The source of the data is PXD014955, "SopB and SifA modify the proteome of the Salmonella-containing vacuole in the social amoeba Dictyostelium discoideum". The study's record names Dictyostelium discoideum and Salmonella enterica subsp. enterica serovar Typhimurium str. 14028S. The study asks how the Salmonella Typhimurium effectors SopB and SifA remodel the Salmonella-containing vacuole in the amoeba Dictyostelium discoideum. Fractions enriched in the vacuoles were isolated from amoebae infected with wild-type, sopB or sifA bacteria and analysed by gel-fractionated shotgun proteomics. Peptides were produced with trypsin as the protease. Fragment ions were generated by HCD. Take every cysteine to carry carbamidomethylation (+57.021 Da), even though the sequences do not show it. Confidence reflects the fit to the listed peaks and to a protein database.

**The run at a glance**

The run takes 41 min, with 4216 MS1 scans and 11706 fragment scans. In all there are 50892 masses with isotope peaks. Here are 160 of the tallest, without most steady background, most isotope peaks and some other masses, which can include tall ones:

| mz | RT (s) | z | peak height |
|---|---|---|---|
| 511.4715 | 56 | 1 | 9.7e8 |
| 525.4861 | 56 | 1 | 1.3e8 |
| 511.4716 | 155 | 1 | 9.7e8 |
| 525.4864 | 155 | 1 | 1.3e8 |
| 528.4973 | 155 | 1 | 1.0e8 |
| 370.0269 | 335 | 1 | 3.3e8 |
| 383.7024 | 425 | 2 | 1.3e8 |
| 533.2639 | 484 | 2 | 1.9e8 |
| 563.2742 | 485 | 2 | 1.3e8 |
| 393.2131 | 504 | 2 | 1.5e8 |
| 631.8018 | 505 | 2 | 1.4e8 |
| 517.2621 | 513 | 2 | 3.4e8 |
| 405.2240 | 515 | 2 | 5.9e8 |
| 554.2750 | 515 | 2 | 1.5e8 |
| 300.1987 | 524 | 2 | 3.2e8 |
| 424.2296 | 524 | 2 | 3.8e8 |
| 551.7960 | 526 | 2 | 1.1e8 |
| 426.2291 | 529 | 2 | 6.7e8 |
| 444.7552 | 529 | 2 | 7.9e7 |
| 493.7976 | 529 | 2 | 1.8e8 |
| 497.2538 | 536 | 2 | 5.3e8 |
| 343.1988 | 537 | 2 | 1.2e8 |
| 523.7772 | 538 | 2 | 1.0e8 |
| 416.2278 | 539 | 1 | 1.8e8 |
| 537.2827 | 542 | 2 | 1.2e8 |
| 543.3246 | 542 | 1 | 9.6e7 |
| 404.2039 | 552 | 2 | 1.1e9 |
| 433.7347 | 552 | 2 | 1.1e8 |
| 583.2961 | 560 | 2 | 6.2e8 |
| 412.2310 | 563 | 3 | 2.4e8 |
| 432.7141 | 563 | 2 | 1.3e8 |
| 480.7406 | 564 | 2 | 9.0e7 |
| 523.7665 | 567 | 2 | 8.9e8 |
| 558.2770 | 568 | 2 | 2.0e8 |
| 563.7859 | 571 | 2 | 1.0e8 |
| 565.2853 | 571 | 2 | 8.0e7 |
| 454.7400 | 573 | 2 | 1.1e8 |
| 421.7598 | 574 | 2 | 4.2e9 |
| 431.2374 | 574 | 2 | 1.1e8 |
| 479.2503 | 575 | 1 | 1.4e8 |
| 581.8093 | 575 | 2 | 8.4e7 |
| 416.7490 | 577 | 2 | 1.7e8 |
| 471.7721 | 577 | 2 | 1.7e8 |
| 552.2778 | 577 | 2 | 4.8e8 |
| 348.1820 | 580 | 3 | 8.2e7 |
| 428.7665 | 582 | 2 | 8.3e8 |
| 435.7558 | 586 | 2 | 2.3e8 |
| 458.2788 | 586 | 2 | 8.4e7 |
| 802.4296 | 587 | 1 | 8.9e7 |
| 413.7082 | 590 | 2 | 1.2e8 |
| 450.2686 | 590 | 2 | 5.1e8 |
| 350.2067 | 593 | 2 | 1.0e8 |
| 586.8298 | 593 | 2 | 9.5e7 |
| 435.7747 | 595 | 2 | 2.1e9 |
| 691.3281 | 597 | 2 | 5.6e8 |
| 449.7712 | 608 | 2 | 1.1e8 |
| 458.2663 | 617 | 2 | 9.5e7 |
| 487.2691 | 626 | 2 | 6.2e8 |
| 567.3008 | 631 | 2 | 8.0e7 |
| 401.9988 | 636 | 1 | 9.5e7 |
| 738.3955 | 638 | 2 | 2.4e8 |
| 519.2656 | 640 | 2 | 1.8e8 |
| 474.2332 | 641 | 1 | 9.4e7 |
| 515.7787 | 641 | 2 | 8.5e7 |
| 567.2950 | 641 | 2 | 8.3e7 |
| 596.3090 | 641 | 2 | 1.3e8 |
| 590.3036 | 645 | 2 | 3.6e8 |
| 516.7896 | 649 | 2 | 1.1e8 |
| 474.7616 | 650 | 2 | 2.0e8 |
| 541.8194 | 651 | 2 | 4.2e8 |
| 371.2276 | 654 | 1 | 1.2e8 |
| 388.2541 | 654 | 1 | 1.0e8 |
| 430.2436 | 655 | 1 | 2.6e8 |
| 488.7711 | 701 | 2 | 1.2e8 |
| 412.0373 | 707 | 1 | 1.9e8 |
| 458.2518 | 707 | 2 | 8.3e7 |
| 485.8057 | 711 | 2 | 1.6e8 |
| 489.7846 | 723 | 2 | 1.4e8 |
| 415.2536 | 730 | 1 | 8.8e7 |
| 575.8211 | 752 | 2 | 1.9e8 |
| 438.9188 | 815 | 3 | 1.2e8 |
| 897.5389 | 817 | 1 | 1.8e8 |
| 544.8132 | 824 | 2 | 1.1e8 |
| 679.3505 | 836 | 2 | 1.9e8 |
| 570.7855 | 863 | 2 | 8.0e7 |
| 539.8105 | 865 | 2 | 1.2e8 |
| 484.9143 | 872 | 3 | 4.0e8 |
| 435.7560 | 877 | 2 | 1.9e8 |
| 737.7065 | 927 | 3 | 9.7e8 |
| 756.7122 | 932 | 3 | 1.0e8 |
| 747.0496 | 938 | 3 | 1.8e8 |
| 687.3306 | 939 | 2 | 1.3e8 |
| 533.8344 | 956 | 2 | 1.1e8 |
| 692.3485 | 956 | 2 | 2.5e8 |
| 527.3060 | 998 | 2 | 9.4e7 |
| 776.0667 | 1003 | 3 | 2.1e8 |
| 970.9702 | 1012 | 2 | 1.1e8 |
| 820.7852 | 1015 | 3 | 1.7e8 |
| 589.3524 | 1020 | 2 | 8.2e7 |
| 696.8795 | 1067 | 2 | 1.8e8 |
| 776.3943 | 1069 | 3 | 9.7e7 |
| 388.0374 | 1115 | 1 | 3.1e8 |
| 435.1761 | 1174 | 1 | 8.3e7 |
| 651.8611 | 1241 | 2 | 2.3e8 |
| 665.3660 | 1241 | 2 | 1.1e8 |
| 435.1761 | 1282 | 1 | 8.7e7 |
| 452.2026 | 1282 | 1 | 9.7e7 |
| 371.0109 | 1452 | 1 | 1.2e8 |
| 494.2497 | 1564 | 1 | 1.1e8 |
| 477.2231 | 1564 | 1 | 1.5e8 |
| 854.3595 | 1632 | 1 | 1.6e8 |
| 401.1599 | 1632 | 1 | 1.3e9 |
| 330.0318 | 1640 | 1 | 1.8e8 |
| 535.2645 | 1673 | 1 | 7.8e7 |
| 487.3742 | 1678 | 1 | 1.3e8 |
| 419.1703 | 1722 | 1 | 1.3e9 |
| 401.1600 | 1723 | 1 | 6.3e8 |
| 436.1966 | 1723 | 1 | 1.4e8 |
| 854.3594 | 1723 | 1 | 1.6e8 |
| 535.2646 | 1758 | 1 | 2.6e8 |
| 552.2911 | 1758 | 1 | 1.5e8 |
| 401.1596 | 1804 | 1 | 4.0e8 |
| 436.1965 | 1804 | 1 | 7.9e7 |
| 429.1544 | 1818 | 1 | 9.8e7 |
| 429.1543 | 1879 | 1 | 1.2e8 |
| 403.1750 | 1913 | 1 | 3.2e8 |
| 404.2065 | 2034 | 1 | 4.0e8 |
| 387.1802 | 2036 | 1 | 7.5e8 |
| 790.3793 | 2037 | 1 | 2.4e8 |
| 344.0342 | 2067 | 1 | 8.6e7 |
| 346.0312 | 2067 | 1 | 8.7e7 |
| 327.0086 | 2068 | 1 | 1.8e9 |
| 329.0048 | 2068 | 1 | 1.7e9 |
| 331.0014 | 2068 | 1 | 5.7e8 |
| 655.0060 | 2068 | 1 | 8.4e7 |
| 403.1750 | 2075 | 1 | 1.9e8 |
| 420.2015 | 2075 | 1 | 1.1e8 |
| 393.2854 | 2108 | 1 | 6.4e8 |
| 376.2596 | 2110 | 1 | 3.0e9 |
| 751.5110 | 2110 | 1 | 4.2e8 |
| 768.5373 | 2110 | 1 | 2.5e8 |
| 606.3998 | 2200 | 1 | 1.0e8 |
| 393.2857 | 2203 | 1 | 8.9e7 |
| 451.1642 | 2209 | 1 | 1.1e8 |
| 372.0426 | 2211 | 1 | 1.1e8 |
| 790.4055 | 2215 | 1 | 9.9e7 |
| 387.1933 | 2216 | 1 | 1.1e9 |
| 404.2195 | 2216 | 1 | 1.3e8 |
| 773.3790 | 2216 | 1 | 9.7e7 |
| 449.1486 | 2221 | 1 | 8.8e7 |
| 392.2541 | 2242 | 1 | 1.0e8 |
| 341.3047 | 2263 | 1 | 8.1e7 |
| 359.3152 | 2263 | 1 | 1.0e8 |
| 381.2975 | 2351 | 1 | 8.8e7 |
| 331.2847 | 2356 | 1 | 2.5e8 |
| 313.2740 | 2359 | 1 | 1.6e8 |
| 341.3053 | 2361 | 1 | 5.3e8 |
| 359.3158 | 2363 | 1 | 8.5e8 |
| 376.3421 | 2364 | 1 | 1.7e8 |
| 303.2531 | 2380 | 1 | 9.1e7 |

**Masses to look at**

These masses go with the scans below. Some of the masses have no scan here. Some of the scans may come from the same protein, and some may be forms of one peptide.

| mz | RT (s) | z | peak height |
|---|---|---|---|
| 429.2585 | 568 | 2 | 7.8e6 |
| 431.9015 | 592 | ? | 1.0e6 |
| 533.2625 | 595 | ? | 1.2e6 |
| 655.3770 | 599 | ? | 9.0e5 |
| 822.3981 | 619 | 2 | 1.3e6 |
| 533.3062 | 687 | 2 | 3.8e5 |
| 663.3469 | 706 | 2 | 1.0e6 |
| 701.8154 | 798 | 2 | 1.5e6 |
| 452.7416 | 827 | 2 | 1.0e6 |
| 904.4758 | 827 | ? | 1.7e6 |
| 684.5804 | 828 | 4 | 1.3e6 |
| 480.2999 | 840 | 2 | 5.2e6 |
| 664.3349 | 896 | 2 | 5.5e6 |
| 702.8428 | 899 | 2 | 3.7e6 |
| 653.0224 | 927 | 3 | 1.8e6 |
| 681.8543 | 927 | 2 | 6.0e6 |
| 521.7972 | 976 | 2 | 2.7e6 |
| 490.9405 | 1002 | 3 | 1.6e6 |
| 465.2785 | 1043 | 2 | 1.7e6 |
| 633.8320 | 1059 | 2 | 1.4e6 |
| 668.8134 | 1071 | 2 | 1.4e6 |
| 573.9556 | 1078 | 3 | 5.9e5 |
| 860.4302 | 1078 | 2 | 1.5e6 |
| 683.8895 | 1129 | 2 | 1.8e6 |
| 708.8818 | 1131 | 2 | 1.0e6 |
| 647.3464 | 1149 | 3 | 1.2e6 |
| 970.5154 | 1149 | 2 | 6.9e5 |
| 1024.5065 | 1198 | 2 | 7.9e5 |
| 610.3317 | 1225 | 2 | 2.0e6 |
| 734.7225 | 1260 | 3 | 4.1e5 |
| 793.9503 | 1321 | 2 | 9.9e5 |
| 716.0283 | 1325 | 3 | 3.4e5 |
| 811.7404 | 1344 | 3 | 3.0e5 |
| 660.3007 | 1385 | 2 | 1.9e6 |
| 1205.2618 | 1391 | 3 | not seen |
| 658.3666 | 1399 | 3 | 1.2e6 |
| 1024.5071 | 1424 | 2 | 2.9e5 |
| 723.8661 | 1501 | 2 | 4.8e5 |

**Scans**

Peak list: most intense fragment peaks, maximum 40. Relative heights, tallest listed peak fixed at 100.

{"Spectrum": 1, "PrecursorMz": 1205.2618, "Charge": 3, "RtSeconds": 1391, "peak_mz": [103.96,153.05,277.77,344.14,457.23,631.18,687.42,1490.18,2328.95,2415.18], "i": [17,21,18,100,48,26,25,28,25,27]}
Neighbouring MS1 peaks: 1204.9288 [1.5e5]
Sequence: DVELIPFFPNQQSLVSIPDQDAEEQHLSM(ox)IR selected as M+2 (prob. 0.55)
Source protein: Phosphatidylinositol-3-phosphatase SAC1 (sac1, Q55AW9), if the peptide is right
Fragment assignments:
b3: 344.14
b4: 457.23

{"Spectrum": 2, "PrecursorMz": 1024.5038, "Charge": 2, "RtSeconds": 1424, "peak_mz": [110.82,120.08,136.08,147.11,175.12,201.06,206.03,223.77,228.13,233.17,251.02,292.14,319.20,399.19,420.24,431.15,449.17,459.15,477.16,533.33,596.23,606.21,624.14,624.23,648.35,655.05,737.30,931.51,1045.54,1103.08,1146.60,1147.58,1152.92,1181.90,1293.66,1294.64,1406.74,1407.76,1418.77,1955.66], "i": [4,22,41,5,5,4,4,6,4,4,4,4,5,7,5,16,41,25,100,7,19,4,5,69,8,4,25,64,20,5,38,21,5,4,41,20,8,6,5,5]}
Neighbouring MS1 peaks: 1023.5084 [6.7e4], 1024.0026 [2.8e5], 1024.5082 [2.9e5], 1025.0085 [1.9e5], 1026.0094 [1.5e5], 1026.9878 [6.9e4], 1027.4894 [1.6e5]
Sequence: QDSYFLFTNPSVDLTTAK selected as M+1 (prob. 0.95)
Source protein: Phosphatidylinositol-3-phosphatase SAC1 (sac1, Q55AW9)
Fragment assignments:
b4-17: 477.16
b5-17: 624.23
y9: 931.51
y12: 1293.66
imm. Y: 136.08
y11: 1146.60
b6-17: 737.30
imm. F: 120.08
y10: 1045.54
y6: 648.35
y13: 1406.74
y5: 533.33
int. PSVD: 399.19
y4: 420.24
y1: 147.11
y3: 319.20

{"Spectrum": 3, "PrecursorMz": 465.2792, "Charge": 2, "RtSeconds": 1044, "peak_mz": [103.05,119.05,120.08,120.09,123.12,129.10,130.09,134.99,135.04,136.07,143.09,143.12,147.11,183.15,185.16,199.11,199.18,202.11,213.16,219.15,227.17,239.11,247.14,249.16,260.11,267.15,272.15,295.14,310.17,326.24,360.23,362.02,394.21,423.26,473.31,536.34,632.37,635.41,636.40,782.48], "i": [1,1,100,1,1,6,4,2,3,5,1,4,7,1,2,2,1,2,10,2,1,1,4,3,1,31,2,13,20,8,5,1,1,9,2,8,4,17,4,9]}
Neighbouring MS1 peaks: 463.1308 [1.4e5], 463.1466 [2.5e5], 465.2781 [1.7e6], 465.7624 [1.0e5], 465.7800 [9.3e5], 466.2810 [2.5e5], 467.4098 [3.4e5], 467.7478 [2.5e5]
Sequence: FFVLLYK (prob. 0.99)
Source protein: Eukaryotic translation initiation factor 3 subunit L (eif3L, Q86LA2)
Fragment assignments:
imm. F: 120.08
a2: 267.15
y2: 310.17
y5: 635.41
b2: 295.14
int. VL: 213.16
y6: 782.48
y3: 423.26
y4: 536.34
int. VLL: 326.24
y1: 147.11
y1-18: 129.10
imm. Y: 136.07
int. FVL: 360.23
int. FV: 247.14
y1-17: 130.09
int. FV-28: 219.15
int. FVLL: 473.31
int. VL-28: 185.16
b3: 394.21
int. LL-28: 199.18
int. LL: 227.17

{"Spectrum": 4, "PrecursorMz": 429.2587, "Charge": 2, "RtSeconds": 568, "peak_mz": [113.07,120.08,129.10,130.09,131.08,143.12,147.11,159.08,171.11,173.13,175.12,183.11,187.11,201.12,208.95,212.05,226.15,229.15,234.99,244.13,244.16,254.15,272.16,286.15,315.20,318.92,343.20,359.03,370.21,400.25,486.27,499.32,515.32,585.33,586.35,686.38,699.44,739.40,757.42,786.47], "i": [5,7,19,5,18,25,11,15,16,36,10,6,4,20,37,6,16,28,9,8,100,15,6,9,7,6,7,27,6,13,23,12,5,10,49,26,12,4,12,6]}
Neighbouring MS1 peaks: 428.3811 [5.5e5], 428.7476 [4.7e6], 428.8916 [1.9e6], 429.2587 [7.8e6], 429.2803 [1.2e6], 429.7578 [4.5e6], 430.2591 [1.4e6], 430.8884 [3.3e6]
Sequence: ASISVGVPK (prob. 0.99)
Source protein: Phosphatidylinositol-3-phosphatase SAC1 (sac1, Q55AW9)
Fragment assignments:
y2: 244.16
y6: 586.35
y1-18: 129.10
a2: 131.08
y2-18: 226.15
b2: 159.08
b3-18: 254.15
y4: 400.25
y7: 699.44
y5: 499.32
y1: 147.11
int. SVG: 244.13
int. SVGV: 343.20
b3: 272.16
y8: 786.47
y1-17: 130.09

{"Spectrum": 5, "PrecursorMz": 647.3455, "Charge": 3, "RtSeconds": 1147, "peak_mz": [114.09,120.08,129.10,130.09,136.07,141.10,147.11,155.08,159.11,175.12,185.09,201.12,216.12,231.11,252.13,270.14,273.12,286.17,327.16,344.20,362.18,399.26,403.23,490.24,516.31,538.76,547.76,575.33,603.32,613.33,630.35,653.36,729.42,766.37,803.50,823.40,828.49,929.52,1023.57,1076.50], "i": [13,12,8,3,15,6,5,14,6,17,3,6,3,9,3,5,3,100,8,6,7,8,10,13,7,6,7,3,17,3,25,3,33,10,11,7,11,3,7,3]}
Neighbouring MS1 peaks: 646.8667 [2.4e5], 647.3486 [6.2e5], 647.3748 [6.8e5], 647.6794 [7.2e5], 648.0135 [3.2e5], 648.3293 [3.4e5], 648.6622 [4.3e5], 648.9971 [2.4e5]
Sequence: (pyro)-QLHQLYGSTTVVNLIDR (prob. 0.99)
Source protein: Phosphatidylinositol-3-phosphatase SAC1 (sac1, Q55AW9)
Fragment assignments:
y6: 729.42
y5: 630.35
b5: 603.32
y1: 175.12
imm. Y: 136.07
b4: 490.24
y7: 828.49
y3: 403.23
b6: 766.37
y4: 516.31
b3: 362.18
b7: 823.40
b10-18(2+): 547.76
int. TV: 201.12
y2-17: 273.12
y8: 929.52
a5: 575.33
y5-17: 613.33

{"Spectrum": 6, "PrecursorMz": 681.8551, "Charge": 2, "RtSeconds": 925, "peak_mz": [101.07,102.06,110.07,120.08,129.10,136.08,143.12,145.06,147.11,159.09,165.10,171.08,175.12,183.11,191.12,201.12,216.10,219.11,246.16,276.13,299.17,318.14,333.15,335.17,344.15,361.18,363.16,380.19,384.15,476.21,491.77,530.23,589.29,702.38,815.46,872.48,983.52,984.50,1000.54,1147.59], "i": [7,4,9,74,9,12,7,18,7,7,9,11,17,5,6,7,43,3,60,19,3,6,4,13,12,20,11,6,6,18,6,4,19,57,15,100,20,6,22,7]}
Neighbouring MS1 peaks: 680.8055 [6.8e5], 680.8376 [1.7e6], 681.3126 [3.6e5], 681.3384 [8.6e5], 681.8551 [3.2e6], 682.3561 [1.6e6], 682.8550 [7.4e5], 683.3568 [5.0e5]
Sequence: SGAFQGILIDDAR (prob. 0.99)
Source protein: Carboxylic ester hydrolase (DDB_G0279717, Q54WD8)
Fragment assignments:
y8: 872.48
imm. F: 120.08
y2: 246.16
y6: 702.38
b3: 216.10
y9: 1000.54
y3: 361.18
y9-17: 983.52
y5: 589.29
int. FQ: 276.13
b2: 145.06
y4: 476.21
y1: 175.12
y7: 815.46
a4: 335.17
b4: 363.16
imm. Q: 101.07
y9-18(2+): 491.77
int. AF-28: 191.12
b6-18: 530.23
int. FQG: 333.15
int. AF: 219.11
int. QGI: 299.17

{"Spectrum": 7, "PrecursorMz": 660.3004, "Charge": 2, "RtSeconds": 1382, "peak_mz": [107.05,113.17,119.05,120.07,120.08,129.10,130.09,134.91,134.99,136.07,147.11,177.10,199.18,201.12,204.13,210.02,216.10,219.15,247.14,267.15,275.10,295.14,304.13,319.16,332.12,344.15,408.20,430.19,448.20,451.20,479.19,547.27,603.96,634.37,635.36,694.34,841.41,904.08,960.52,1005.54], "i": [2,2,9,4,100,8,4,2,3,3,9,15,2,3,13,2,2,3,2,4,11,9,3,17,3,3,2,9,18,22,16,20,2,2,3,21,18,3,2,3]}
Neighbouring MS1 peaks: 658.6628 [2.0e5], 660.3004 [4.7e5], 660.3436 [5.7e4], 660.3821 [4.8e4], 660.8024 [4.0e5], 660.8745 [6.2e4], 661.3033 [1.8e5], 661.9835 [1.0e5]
Sequence: (pyro)-QYGFFFVEDGK (prob. 0.99)
Source protein: Phosphatidylinositol-3-phosphatase SAC1 (sac1, Q55AW9)
Fragment assignments:
imm. F: 120.08
a4: 451.20
y6: 694.34
y5: 547.27
y7: 841.41
y4: 448.20
y3: 319.16
b4: 479.19
y2: 204.13
b2: 275.10
y1: 147.11
y4-18: 430.19
int. FF: 295.14
y1-18: 129.10
int. FF-28: 267.15
y1-17: 130.09
imm. Y: 136.07
int. FV-28: 219.15
a3: 304.13
b3: 332.12
int. VED: 344.15
int. FV: 247.14

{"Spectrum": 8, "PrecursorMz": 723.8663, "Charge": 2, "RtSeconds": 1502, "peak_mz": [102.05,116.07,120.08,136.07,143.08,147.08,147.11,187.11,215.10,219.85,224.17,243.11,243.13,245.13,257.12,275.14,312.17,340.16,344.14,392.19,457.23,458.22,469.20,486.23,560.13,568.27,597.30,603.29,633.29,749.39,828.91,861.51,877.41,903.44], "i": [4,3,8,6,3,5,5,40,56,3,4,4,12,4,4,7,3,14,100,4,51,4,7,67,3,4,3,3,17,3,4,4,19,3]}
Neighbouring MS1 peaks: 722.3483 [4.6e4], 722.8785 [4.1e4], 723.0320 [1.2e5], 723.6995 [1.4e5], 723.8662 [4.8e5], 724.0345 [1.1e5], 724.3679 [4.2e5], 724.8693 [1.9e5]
Sequence: DVELIPFFPNQQ (prob. 0.99)
Source protein: Phosphatidylinositol-3-phosphatase SAC1 (sac1, Q55AW9)
Fragment assignments:
b3: 344.14
y4: 486.23
b2: 215.10
b4: 457.23
a2: 187.11
y7: 877.41
y5: 633.29
int. PNQ: 340.16
int. EL: 243.13
imm. F: 120.08
y2: 275.14
y4-17: 469.20
y1: 147.08
imm. E: 102.05
int. NQ: 243.11
int. PFF: 392.19
int. PF: 245.13
y2-18: 257.12
int. PFFPN: 603.29

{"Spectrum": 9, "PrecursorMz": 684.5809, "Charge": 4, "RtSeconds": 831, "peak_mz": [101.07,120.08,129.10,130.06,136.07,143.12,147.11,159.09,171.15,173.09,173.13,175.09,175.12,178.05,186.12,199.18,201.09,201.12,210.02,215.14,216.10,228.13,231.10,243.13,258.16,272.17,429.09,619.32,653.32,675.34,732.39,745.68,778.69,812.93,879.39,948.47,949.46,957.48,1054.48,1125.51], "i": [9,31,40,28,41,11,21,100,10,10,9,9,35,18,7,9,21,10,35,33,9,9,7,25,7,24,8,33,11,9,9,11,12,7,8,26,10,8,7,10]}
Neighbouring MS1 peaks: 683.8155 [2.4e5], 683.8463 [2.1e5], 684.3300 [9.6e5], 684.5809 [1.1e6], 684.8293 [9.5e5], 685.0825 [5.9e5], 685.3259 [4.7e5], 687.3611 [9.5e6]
Sequence: unidentified

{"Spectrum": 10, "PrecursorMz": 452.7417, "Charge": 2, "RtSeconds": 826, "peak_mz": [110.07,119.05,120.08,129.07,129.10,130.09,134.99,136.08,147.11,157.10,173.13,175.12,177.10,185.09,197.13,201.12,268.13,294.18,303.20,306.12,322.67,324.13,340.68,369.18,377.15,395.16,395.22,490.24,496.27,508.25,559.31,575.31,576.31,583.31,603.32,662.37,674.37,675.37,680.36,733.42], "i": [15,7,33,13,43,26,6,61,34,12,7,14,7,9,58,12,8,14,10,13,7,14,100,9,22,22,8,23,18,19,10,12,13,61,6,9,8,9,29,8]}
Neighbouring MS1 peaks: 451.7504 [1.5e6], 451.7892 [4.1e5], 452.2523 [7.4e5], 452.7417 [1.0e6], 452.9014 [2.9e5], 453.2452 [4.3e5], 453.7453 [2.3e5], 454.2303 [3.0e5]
Sequence: (pyro)-QIPSTTFK (prob. 0.95)
Source protein: Phosphatidylinositol-3-phosphatase SAC1 (sac1, Q55AW9)
Fragment assignments:
y6(2+): 340.68
y5: 583.31
a2: 197.13
y1-18: 129.10
y1: 147.11
imm. F: 120.08
y6: 680.36
y1-17: 130.09
y4: 496.27
y2: 294.18
int. PS-28: 157.10
int. PS: 185.09
y3: 395.22

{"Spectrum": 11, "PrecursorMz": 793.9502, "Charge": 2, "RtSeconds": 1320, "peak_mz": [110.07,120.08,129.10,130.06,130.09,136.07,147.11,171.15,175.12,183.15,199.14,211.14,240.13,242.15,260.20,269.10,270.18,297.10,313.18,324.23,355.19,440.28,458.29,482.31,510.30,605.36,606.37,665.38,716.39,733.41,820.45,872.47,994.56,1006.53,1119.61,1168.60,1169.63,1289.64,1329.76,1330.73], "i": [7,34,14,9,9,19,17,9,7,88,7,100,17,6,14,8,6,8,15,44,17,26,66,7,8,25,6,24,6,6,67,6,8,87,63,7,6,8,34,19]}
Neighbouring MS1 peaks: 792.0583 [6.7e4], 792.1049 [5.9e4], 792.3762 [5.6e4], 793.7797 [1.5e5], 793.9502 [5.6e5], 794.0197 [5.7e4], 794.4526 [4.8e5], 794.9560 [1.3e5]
Sequence: GSIPLLWSQFPTLK (prob. 0.99)
Source protein: Phosphatidylinositol-3-phosphatase SAC1 (sac1, Q55AW9)
Fragment assignments:
int. IP: 211.14
int. IP-28: 183.15
y8: 1006.53
y7: 820.45
y4: 458.29
y9: 1119.61
int. IPL: 324.23
y11: 1329.76
imm. F: 120.08
y4-18: 440.28
y5: 605.36
y11(2+): 665.38
y1: 147.11
b3-18: 240.13
b4: 355.19
y1-18: 129.10
y2: 260.20
y1-17: 130.09
int. PLLW: 510.30
y6-17: 716.39
y6: 733.41

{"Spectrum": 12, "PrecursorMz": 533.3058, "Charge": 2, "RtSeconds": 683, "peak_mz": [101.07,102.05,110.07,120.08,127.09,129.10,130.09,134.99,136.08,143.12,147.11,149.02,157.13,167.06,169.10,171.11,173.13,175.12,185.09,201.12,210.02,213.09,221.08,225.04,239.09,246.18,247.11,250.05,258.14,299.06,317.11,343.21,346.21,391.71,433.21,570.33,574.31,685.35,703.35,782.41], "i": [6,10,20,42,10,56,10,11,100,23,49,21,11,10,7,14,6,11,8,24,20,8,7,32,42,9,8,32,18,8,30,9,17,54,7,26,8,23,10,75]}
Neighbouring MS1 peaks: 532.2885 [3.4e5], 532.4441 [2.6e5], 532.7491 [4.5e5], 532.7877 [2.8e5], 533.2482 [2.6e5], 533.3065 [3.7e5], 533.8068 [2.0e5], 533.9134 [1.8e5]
Sequence: LGLPDQVAPR (prob. 0.95)
Source protein: Pre-rRNA-processing protein TSR1 homolog (tsr1, Q54YA7)
Fragment assignments:
y7: 782.41
y7(2+): 391.71
y5: 570.33
y6: 685.35
a2: 143.12
b2: 171.11
y1: 175.12
y3: 343.21
imm. Q: 101.07

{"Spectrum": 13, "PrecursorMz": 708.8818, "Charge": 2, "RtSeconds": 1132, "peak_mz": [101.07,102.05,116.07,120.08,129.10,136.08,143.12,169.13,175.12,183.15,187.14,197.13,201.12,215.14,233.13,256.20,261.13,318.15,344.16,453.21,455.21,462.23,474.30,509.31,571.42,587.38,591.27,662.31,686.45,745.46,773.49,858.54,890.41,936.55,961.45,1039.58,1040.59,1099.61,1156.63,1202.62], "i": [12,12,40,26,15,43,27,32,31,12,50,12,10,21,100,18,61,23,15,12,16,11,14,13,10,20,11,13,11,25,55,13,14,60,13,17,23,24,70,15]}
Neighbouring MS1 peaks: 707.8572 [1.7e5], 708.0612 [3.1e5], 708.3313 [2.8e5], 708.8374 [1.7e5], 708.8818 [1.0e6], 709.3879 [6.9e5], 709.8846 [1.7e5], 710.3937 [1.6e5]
Sequence: M(ox)LGYYSVISLVR (prob. 0.99)
Source protein: Eukaryotic translation initiation factor 3 subunit L (eif3L, Q86LA2)
Fragment assignments:
a2: 233.13
y10: 1156.63
b2: 261.13
y8: 936.55
y7: 773.49
imm. Y: 136.08
y1: 175.12
y9: 1099.61
b3: 318.15
y5: 587.38
y4: 474.30
b2-64: 197.13
y6: 686.45
int. IS: 201.12

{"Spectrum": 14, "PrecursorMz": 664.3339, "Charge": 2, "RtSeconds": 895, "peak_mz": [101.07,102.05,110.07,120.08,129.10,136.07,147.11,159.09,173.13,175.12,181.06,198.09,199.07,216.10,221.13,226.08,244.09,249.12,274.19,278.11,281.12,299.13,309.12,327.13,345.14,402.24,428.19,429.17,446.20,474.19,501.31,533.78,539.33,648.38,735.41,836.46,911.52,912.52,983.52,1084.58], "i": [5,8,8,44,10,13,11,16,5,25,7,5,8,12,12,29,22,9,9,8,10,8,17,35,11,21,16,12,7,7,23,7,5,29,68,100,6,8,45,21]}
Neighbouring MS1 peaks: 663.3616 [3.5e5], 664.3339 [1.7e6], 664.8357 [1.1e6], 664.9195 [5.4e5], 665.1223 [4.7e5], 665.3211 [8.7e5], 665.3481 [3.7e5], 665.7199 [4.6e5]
Sequence: ENTFTSFVQVR (prob. 0.99)
Source protein: Phosphatidylinositol-3-phosphatase SAC1 (sac1, Q55AW9)
Fragment assignments:
y7: 836.46
y6: 735.41
y8: 983.52
imm. F: 120.08
b3-18: 327.13
y5: 648.38
b2-18: 226.08
y1: 175.12
y4: 501.31
b2: 244.09
y3: 402.24
y9: 1084.58
int. TF-28: 221.13
a2: 216.10
b3: 345.14
y2: 274.19
int. TF: 249.12
a1: 102.05
b4-18: 474.19
y9-18(2+): 533.78
imm. Q: 101.07

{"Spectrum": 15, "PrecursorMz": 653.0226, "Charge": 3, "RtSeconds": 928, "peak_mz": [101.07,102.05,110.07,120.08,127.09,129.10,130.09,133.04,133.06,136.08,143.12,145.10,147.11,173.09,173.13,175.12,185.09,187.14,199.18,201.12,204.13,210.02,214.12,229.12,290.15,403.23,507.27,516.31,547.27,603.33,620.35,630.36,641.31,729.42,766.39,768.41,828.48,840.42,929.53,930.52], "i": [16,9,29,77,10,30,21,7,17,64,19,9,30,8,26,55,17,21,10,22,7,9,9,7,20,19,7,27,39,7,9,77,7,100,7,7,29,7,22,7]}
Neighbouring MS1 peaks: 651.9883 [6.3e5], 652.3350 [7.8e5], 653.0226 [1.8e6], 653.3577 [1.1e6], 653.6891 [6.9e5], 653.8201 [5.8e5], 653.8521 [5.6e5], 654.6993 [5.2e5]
Relative to scan 5, this peptide measures about 17.03 Da heavier. The peaks in common include scan 5's y1, y3, y4, y5, y6, y7 and y8. Moved by the same mass: scan 5's b4 to 507.27, b5 to 620.35.
Sequence: QLHQLYGSTTVVNLIDR (prob. 0.99)
Source protein: Phosphatidylinositol-3-phosphatase SAC1 (sac1, Q55AW9)
Fragment assignments:
y6: 729.42
y5: 630.36
imm. Y: 136.08
y1: 175.12
imm. H: 110.07
y7: 828.48
y4: 516.31
int. TV-28: 173.13
y8: 929.53
int. TV: 201.12
y2: 290.15
y3: 403.23
a1: 101.07
int. VN: 214.12
b5: 620.35
int. ID: 229.12
b4: 507.27
b5-17: 603.33
b6-17: 766.39

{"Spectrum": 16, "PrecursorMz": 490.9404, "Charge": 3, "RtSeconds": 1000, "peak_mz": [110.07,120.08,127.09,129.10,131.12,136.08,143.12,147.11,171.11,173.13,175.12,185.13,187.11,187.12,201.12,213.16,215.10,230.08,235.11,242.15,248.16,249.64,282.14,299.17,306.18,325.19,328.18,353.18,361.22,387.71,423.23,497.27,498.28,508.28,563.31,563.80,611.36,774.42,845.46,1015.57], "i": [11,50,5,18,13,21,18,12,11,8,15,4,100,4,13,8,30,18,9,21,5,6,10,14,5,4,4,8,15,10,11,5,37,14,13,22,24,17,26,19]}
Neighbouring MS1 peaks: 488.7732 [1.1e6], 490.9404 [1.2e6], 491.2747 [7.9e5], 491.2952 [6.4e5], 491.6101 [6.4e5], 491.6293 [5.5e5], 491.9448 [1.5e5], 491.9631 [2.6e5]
Sequence: DVLQGLAYLHSVR (prob. 0.99)
Source protein: Serine/threonine-protein kinase 4 homolog A (krsA, O61125)
Fragment assignments:
a2: 187.11
y4: 498.28
b2: 215.10
y7: 845.46
y5: 611.36
y10-17(2+): 563.80
int. LQ: 242.15
imm. Y: 136.08
y9: 1015.57
int. GL-28: 143.12
y6: 774.42
y3: 361.22
y1: 175.12
int. LQG: 299.17
y9(2+): 508.28
y10-18(2+): 563.31
int. GL: 171.11
imm. H: 110.07
y7(2+): 423.23
y6(2+): 387.71
int. AY: 235.11
int. VL: 213.16
y4(2+): 249.64
y5(2+): 306.18
b3: 328.18
int. LA: 185.13

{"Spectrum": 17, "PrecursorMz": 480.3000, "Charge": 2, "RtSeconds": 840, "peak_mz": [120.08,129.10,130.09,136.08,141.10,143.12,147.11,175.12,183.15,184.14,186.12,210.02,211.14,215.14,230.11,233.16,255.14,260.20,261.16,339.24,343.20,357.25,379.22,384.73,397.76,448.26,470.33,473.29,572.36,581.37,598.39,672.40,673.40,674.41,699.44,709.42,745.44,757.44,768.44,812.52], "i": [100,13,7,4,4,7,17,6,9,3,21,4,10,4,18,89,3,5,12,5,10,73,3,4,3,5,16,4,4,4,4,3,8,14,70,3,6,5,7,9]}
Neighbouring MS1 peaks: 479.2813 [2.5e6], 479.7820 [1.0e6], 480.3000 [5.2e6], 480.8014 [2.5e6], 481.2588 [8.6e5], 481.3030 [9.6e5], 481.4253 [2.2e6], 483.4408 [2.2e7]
Sequence: FITQLPLK (prob. 0.99)
Source protein: Carboxylic ester hydrolase (DDB_G0279717, Q54WD8)
Fragment assignments:
imm. F: 120.08
a2: 233.16
y3: 357.25
y6: 699.44
int. TQ: 230.11
y1: 147.11
y4: 470.33
y1-18: 129.10
b2: 261.16
int. LP: 211.14
int. ITQ: 343.20
y7: 812.52
int. LP-28: 183.15
y1-17: 130.09
y2: 260.20
y3-18: 339.24
int. IT: 215.14
y5: 598.39
y5-17: 581.37
y7-18(2+): 397.76

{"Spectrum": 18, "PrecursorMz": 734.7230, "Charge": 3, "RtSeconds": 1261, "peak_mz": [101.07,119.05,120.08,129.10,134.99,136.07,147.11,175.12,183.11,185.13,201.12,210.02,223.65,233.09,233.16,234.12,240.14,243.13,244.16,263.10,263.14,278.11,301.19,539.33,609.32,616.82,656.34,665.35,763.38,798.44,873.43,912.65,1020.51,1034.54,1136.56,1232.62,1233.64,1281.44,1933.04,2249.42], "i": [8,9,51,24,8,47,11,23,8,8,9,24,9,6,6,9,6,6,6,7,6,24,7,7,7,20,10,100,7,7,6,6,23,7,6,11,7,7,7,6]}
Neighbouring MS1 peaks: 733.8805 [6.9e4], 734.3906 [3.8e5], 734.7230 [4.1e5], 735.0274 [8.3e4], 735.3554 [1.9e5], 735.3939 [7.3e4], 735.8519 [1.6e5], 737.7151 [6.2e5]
Sequence: YNLEVGPVPPTDFTSLVAGPK selected as M+1 (prob. 0.90)
Source protein: Probable lanosterol 14-alpha demethylase (cyp51, Q1ZXH9)
Fragment assignments:
y13(2+): 665.35
imm. F: 120.08
imm. Y: 136.07
y1-18: 129.10
b2: 278.11
y12(2+): 616.82
y1: 147.11
y13-18(2+): 656.34
int. SL: 201.12
int. SL-18: 183.11
y10: 1034.54
y3: 301.19
int. DF: 263.10
int. LE: 243.13
y2: 244.16

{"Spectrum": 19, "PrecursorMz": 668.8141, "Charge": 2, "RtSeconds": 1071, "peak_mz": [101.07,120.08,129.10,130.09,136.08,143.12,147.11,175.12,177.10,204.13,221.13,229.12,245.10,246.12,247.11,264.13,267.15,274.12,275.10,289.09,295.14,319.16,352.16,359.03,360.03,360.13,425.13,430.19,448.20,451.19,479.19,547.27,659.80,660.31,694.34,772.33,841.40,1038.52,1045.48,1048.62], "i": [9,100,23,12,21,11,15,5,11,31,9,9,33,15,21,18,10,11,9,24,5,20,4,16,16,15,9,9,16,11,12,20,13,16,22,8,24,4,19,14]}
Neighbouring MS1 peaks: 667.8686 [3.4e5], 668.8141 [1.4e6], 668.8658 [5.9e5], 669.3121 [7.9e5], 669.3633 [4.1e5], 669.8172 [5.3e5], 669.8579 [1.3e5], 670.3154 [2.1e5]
Relative to scan 7, this peptide measures about 17.03 Da heavier. The peaks in common include that scan's y1, y2, y3, y4, y5, y6 and y7.
Sequence: QYGFFFVEDGK (prob. 0.99)
Source protein: Phosphatidylinositol-3-phosphatase SAC1 (sac1, Q55AW9)
Fragment assignments:
imm. F: 120.08
y2: 204.13
y7: 841.40
y1-18: 129.10
y6: 694.34
imm. Y: 136.08
y3: 319.16
y5: 547.27
y9: 1045.48
a2: 264.13
y4: 448.20
precursor-17(2+): 660.31
y1: 147.11
precursor-18(2+): 659.80
y1-17: 130.09
b4-17: 479.19
b2-18: 274.12
int. FF-28: 267.15
a1: 101.07
b2-17: 275.10
y4-18: 430.19
int. VE: 229.12
b6-18: 772.33
int. FF: 295.14
int. GFF: 352.16

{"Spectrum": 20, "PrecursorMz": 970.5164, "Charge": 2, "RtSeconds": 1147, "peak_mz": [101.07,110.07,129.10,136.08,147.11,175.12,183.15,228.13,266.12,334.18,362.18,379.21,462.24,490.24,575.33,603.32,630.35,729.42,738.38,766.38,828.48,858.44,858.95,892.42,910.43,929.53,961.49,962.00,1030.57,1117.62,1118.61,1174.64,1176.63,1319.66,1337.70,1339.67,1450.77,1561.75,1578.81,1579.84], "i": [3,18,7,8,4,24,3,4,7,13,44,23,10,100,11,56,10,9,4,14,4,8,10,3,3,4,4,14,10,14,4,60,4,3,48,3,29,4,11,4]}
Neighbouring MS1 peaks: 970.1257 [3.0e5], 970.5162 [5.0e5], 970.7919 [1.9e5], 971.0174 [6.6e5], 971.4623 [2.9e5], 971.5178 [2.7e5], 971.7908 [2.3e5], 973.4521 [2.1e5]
Same neutral mass as scan 5, at another charge and at about the same time. Recurring here: that scan's b3, b4, b5, b6, y1, y5, y6 and y8.
Sequence: (pyro)-QLHQLYGSTTVVNLIDR (prob. 0.99)
Source protein: Phosphatidylinositol-3-phosphatase SAC1 (sac1, Q55AW9)
Fragment assignments:
b4: 490.24
y11: 1174.64
b5: 603.32
y12: 1337.70
b3: 362.18
y13: 1450.77
y1: 175.12
int. LHQ: 379.21
imm. H: 110.07
precursor-17(2+): 962.00
y10: 1117.62
b6: 766.38
a3: 334.18
a5: 575.33
y5: 630.35
a4: 462.24
y6: 729.42
imm. Y: 136.08
int. HQ: 266.12
y8: 929.53
a6: 738.38
int. NL: 228.13
imm. Q: 101.07
b8: 910.43

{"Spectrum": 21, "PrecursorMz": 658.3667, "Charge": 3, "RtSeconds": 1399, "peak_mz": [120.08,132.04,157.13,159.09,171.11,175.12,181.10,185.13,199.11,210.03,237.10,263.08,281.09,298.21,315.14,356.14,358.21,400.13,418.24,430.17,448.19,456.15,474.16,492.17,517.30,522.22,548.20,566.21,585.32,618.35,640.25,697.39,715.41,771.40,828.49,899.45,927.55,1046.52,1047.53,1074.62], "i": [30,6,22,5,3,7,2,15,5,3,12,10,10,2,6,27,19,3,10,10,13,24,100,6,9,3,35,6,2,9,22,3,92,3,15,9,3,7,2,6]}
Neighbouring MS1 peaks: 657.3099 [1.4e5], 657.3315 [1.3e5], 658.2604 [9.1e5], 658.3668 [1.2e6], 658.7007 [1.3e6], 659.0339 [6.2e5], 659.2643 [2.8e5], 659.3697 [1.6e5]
Sequence: AILESAWQFVIPTVATAR (prob. 0.99)
Source protein: Carboxylic ester hydrolase (DDB_G0279717, Q54WD8)
Fragment assignments:
y7: 715.41
imm. F: 120.08
a2: 157.13
y7(2+): 358.21
y8: 828.49
b2: 185.13
y4: 418.24
y5: 517.30
y6: 618.35
b8: 899.45
y1: 175.12
b9: 1046.52
int. WQ: 315.14
y10: 1074.62
imm. W: 159.09
int. PT: 199.11
y7-18: 697.39
y9: 927.55
b7: 771.40
int. VA: 171.11
b6: 585.32
int. PT-18: 181.10
b3: 298.21

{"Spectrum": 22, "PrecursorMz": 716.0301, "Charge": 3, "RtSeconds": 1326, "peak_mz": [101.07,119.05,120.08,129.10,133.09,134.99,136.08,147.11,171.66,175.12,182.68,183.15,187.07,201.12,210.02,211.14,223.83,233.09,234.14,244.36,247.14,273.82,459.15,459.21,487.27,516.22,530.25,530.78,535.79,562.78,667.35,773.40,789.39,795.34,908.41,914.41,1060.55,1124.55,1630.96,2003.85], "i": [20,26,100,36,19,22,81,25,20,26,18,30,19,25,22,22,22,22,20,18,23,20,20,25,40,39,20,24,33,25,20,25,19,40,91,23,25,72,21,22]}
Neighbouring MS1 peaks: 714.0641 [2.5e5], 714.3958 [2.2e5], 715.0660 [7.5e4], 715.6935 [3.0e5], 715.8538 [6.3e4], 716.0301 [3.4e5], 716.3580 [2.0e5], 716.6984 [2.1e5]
Sequence: EHGLGDWILPITM(ox)GFVESK selected as M+1 (prob. 0.85)
Source protein: Phosphatidylinositol-3-phosphatase SAC1 (sac1, Q55AW9)
Fragment assignments:
imm. F: 120.08
b8: 908.41
y10: 1124.55
b7: 795.34
y1-18: 129.10
y10(2+): 562.78
y1: 147.11
y10-64(2+): 530.78
y8: 914.41
y2: 234.14
y12-17(2+): 667.35

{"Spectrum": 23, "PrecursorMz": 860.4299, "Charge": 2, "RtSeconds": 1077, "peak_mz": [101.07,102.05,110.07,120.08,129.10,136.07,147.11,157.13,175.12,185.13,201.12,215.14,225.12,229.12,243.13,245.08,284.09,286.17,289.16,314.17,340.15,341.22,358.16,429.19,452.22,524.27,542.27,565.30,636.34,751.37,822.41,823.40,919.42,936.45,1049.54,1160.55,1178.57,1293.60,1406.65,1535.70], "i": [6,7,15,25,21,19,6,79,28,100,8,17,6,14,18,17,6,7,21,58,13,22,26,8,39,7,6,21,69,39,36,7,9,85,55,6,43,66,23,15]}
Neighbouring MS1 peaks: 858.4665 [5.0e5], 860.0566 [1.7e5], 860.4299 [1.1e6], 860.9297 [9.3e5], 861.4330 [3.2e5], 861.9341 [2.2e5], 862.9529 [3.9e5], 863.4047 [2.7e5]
Sequence: ALELDELNADALYNR (prob. 0.99)
Source protein: DnaJ homolog subfamily C member 3 homolog (dnajc3, Q54M21)
Fragment assignments:
b2: 185.13
y8: 936.45
a2: 157.13
y5: 636.34
y11: 1293.60
b3: 314.17
y9: 1049.54
y10: 1178.57
y3: 452.22
y6: 751.37
y7: 822.41
y1: 175.12
int. ELD: 358.16
y4: 565.30
y2: 289.16
imm. Y: 136.07
int. LE: 243.13
int. LE-28: 215.14
int. DE: 245.08
int. LD: 229.12
int. ELD-18: 340.15
y8-17: 919.42
int. LD-28: 201.12
imm. E: 102.05
a3: 286.17
b5-18: 524.27
int. LE-18: 225.12
b5: 542.27

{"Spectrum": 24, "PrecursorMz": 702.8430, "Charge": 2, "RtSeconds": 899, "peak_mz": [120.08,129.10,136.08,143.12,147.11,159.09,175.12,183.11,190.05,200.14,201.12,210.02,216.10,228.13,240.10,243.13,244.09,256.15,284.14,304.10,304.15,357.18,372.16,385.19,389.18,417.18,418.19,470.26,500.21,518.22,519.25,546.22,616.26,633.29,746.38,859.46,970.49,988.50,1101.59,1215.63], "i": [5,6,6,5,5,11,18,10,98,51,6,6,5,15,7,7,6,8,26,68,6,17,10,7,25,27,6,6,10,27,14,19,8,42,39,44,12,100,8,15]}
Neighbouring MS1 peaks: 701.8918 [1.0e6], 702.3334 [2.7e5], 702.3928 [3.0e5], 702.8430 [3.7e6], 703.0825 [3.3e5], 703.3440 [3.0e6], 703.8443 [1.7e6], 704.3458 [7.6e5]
Sequence: (ac)-M(ox)NIELINTNER (prob. 0.99)
Source protein: Phosphatidylinositol-3-phosphatase SAC1 (sac1, Q55AW9)
Fragment assignments:
y8: 988.50
b1: 190.05
b2: 304.10
int. NI-28: 200.14
y7: 859.46
y5: 633.29
y6: 746.38
a4: 518.22
b3: 417.18
a3: 389.18
b4: 546.22
y1: 175.12
int. NIE: 357.18
int. NI: 228.13
y10: 1215.63
y4: 519.25
y8-18: 970.49
y9: 1101.59
y5-17: 616.26
b2-64: 240.10
int. IE: 243.13
int. NE: 244.09
int. NIEL: 470.26
int. NT: 216.10

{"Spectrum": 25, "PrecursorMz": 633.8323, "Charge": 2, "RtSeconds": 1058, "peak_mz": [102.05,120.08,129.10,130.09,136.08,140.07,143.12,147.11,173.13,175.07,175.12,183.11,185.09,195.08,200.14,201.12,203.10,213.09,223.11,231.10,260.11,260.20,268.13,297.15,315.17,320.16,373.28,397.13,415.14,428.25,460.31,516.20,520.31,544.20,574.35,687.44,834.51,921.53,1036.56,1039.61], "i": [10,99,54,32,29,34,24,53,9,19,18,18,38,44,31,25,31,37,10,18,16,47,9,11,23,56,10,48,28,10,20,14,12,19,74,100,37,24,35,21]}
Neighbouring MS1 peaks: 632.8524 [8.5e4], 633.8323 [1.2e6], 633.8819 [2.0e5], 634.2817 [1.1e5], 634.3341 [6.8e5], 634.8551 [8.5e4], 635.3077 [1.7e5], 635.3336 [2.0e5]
Sequence: ETDSFINSILK (prob. 0.99)
Source protein: Eukaryotic translation initiation factor 3 subunit L (eif3L, Q86LA2)
Fragment assignments:
y6: 687.44
imm. F: 120.08
y5: 574.35
y1-18: 129.10
y1: 147.11
y2: 260.20
y7: 834.51
b2-18: 213.09
y9: 1036.56
y1-17: 130.09
a2: 203.10
b4-18: 415.14
int. SI: 201.12
y8: 921.53
int. INS: 315.17
y4: 460.31
int. SI-18: 183.11
b2: 231.10
int. INS-18: 297.15
int. INSI: 428.25
a1: 102.05
y3: 373.28
int. SI-28: 173.13

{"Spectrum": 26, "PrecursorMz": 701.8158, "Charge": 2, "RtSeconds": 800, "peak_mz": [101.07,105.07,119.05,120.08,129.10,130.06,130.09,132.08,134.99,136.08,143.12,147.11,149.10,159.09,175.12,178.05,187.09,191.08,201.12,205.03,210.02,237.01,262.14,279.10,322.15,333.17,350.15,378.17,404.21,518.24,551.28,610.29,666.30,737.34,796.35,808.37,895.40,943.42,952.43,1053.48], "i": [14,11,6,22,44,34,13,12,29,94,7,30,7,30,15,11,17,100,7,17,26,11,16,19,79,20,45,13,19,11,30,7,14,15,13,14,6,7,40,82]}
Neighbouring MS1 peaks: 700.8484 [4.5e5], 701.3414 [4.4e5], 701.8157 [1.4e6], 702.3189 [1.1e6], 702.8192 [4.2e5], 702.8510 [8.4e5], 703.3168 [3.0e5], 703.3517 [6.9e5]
Sequence: YWTGSAADFAADK (prob. 0.99)
Source protein: Carboxylic ester hydrolase (DDB_G0279717, Q54WD8)
Fragment assignments:
imm. Y: 136.08
y11: 1053.48
a2: 322.15
b2: 350.15
y1-18: 129.10
y10: 952.43
imm. W: 159.09
y1: 147.11
y5: 551.28
imm. F: 120.08
y3: 333.17
y4: 404.21
y2: 262.14
y8: 808.37
y6: 666.30
y1-17: 130.09
y11-18(2+): 518.24
y9: 895.40

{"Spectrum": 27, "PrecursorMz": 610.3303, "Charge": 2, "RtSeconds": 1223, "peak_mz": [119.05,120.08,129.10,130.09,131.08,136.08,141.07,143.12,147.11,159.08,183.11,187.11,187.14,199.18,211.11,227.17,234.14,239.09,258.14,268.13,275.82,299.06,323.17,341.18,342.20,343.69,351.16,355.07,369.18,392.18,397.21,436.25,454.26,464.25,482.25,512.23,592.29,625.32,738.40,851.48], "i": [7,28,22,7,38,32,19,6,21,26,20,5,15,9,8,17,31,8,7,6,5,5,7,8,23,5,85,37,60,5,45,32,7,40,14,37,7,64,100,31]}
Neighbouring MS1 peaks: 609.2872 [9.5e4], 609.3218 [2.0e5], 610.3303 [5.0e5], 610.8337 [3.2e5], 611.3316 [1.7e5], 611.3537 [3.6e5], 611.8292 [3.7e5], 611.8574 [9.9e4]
Sequence: (pyro)-QVGTILLDYSK (prob. 0.99)
Source protein: Glucose-6-phosphate isomerase (gpi, Q5V9E9)
Fragment assignments:
y6: 738.40
b4-18: 351.16
y5: 625.32
b4: 369.18
y3: 397.21
b5-18: 464.25
int. GT-28: 131.08
y4: 512.23
imm. Y: 136.08
y2: 234.14
y7: 851.48
int. GT: 159.08
int. LLD: 342.20
y1-18: 129.10
y1: 147.11
a2: 183.11
int. GT-18: 141.07
int. IL: 227.17
int. IL-28: 199.18
a4: 341.18
b2: 211.11
y1-17: 130.09
int. VGT: 258.14
b3: 268.13
int. LDY: 392.18

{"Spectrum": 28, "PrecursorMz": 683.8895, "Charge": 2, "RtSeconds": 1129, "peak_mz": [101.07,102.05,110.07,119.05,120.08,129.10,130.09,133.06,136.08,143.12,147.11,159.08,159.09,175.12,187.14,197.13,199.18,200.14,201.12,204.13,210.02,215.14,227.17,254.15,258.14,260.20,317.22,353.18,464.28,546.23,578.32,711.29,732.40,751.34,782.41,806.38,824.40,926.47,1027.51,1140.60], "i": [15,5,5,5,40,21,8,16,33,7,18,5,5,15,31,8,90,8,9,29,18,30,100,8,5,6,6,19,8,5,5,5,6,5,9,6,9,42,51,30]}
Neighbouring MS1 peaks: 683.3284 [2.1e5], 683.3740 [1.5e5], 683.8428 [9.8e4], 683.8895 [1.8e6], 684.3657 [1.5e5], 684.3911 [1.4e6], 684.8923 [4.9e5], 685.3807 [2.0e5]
Sequence: LLITGSGFNFIGK (prob. 0.99)
Source protein: IPT/TIG domain-containing protein (DDB_G0281967, Q54T73)
Fragment assignments:
b2: 227.17
a2: 199.18
y10: 1027.51
y9: 926.47
imm. F: 120.08
int. IT-28: 187.14
int. IT: 215.14
y11: 1140.60
y2: 204.13
y1-18: 129.10
y1: 147.11
y7: 782.41
y4: 464.28
int. IT-18: 197.13
y1-17: 130.09
y3: 317.22
y5: 578.32
int. TG: 159.08

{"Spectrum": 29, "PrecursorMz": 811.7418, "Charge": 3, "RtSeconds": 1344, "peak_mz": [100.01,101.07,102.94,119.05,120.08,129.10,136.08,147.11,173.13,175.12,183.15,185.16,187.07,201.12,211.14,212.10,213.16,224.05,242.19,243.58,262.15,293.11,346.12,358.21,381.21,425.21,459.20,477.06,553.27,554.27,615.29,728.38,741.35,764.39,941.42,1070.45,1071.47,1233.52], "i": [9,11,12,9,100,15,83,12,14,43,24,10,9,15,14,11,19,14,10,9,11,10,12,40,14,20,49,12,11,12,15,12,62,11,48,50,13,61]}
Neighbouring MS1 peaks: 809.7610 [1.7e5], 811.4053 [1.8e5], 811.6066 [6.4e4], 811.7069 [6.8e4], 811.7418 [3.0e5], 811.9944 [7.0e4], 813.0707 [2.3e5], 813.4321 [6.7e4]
Sequence: ISEEIGVPIFLYEEASTQSYR selected as M+2 (prob. 0.90)
Source protein: Formimidoyltransferase-cyclodeaminase (ftcd, Q54JL3)
Fragment assignments:
imm. F: 120.08
imm. Y: 136.08
y6: 741.35
y10: 1233.52
y9: 1070.45
b4: 459.20
y8: 941.42
y1: 175.12
int. PIF: 358.21
int. PI-28: 183.15
y3: 425.21
b2: 201.12
int. PI: 211.14
a2: 173.13
int. SEE: 346.12
b7: 728.38
b5-18: 554.27
imm. Q: 101.07
y4: 553.27
int. YE: 293.11

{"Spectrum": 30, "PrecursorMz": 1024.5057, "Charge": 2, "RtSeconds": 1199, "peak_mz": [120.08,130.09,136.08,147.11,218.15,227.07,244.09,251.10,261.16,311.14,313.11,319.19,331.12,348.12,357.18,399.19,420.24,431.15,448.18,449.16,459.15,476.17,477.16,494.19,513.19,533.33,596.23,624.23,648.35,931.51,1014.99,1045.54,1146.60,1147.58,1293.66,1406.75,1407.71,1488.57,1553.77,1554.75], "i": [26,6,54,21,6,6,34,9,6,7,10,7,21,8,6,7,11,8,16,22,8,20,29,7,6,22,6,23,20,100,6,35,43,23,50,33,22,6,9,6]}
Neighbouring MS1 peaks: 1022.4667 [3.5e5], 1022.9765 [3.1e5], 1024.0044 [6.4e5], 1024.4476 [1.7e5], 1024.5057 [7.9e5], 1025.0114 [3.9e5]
Sequence: QDSYFLFTNPSVDLTTAK selected as M+1 (prob. 0.99)
Source protein: Phosphatidylinositol-3-phosphatase SAC1 (sac1, Q55AW9)
Fragment assignments:
y9: 931.51
imm. Y: 136.08
y12: 1293.66
y11: 1146.60
y10: 1045.54
b2: 244.09
y13: 1406.75
b4-17: 477.16
imm. F: 120.08
b5-17: 624.23
y5: 533.33
y1: 147.11
b3: 331.12
b4-18: 476.17
y6: 648.35
y4: 420.24
b3-18: 313.11
int. SY: 251.10
int. YF: 311.14
int. PSVD: 399.19
y3: 319.19
b4: 494.19
y2: 218.15
y1-17: 130.09
precursor-18(2+): 1014.99
int. FL: 261.16
int. DSYF: 513.19
b2-17: 227.07

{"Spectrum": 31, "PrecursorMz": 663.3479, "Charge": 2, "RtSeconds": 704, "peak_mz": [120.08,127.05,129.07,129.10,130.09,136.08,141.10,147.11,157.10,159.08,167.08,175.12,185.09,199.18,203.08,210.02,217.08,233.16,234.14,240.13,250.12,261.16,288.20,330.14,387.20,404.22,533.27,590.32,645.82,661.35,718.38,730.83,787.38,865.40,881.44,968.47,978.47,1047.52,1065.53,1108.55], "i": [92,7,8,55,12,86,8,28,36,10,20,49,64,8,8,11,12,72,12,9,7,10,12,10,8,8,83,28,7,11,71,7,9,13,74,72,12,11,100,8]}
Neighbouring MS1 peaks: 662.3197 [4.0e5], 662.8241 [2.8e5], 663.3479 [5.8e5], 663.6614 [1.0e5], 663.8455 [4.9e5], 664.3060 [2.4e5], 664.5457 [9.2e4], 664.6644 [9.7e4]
Sequence: FIPSYGASVTGAR (prob. 0.98)
Source protein: Formimidoyltransferase-cyclodeaminase (ftcd, Q54JL3)
Fragment assignments:
y11: 1065.53
imm. F: 120.08
imm. Y: 136.08
y11(2+): 533.27
y9: 881.44
a2: 233.16
y10: 968.47
y8: 718.38
int. PS: 185.09
y1: 175.12
int. PS-28: 157.10
y6: 590.32
int. PS-18: 167.08
y11-18: 1047.52
y7: 661.35
b2: 261.16
int. AS: 159.08
int. GA: 129.07
y4: 404.22
y4-17: 387.20

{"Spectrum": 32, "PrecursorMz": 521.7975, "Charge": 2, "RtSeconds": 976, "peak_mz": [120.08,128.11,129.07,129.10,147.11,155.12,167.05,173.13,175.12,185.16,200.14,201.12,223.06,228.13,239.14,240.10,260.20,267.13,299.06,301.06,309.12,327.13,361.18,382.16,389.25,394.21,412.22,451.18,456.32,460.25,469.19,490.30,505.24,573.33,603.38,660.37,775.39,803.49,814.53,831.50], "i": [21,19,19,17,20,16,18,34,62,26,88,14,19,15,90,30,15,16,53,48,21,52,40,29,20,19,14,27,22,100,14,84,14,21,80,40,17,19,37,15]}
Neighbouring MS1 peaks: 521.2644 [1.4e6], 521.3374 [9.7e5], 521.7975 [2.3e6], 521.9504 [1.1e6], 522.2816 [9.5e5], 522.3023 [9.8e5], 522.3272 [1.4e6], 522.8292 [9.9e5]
Sequence: (pyro)-QQSLLTTIR (prob. 0.99)
Source protein: Eukaryotic translation initiation factor 3 subunit L (eif3L, Q86LA2)
Fragment assignments:
y4: 490.30
y5: 603.38
y1: 175.12
b3: 327.13
b2: 240.10
b3-18: 309.12
y3: 389.25
y7: 803.49

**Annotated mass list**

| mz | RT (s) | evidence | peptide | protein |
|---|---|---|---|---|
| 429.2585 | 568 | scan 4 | ASISVGVPK | sac1 |
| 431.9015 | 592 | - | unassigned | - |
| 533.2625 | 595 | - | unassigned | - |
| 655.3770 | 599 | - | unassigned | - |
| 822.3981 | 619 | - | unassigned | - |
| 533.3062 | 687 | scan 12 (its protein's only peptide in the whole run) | LGLPDQVAPR | tsr1 (rests on one peptide) |
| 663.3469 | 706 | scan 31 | FIPSYGASVTGAR | ftcd |
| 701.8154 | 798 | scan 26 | YWTGSAADFAADK | Carboxylic ester hydrolase (Q54WD8) |
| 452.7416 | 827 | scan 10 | (pyro)-QIPSTTFK | sac1 |
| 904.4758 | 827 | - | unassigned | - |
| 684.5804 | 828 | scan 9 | unassigned | - |
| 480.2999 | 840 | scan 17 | FITQLPLK | Carboxylic ester hydrolase (Q54WD8) |
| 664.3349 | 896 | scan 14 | ENTFTSFVQVR | sac1 |
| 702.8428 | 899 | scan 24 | (ac)-M(ox)NIELINTNER | sac1 |
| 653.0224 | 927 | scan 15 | QLHQLYGSTTVVNLIDR | sac1 |
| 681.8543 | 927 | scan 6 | SGAFQGILIDDAR | Carboxylic ester hydrolase (Q54WD8) |
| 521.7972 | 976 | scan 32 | (pyro)-QQSLLTTIR | eif3L |
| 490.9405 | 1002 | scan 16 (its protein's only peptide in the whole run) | DVLQGLAYLHSVR | krsA (rests on one peptide) |
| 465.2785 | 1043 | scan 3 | FFVLLYK | eif3L |
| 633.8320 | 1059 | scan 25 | ETDSFINSILK | eif3L |
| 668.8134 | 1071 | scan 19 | QYGFFFVEDGK | sac1 |
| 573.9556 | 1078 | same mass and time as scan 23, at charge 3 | ALELDELNADALYNR | dnajc3 |
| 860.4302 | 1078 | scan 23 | ALELDELNADALYNR | dnajc3 |
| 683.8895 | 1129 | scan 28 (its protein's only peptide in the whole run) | LLITGSGFNFIGK | IPT/TIG domain-containing protein (Q54T73) (rests on one peptide) |
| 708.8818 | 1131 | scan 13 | M(ox)LGYYSVISLVR | eif3L |
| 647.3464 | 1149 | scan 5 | (pyro)-QLHQLYGSTTVVNLIDR | sac1 |
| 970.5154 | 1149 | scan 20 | (pyro)-QLHQLYGSTTVVNLIDR | sac1 |
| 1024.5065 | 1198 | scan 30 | QDSYFLFTNPSVDLTTAK selected as M+1 | sac1 |
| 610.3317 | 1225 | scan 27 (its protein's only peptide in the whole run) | (pyro)-QVGTILLDYSK | gpi (rests on one peptide) |
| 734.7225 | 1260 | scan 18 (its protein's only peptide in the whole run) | YNLEVGPVPPTDFTSLVAGPK selected as M+1 | cyp51 (rests on one peptide) |
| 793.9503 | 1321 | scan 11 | GSIPLLWSQFPTLK | sac1 |
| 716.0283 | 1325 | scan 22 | EHGLGDWILPITM(ox)GFVESK selected as M+1 | sac1 |
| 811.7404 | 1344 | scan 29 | ISEEIGVPIFLYEEASTQSYR selected as M+2 | ftcd |
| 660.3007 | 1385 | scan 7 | (pyro)-QYGFFFVEDGK | sac1 |
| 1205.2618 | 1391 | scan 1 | DVELIPFFPNQQSLVSIPDQDAEEQHLSM(ox)IR selected as M+2 (uncertain) | sac1, if the peptide is right |
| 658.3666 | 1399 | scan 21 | AILESAWQFVIPTVATAR | Carboxylic ester hydrolase (Q54WD8) |
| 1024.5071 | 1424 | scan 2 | QDSYFLFTNPSVDLTTAK selected as M+1 | sac1 |
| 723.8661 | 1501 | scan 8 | DVELIPFFPNQQ | sac1 |

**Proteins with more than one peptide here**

- Scans 2, 4, 5, 7, 8, 10, 11, 14, 15, 19, 20, 22, 24 and 30: 10 peptides of Phosphatidylinositol-3-phosphatase SAC1 (sac1, Q55AW9). These scans cover residues 1-11, 33-41, 90-101, 177-195, 243-267, 291-307, 360-370, 413-420 and 486-503 of its 581 residues. Scan 1 may belong here too.
- Scans 3, 13, 25 and 32: 4 peptides of Eukaryotic translation initiation factor 3 subunit L (eif3L, Q86LA2). These scans cover residues 196-202, 328-339, 509-517 and 589-599 of its 611 residues.
- Scans 6, 17, 21 and 26: 4 peptides of Carboxylic ester hydrolase (DDB_G0279717, Q54WD8). These scans cover residues 38-50, 139-151, 235-252 and 308-315 of its 533 residues.
- Scans 29 and 31: 2 peptides of Formimidoyltransferase-cyclodeaminase (ftcd, Q54JL3). These scans cover residues 115-135 and 167-179 of its 537 residues.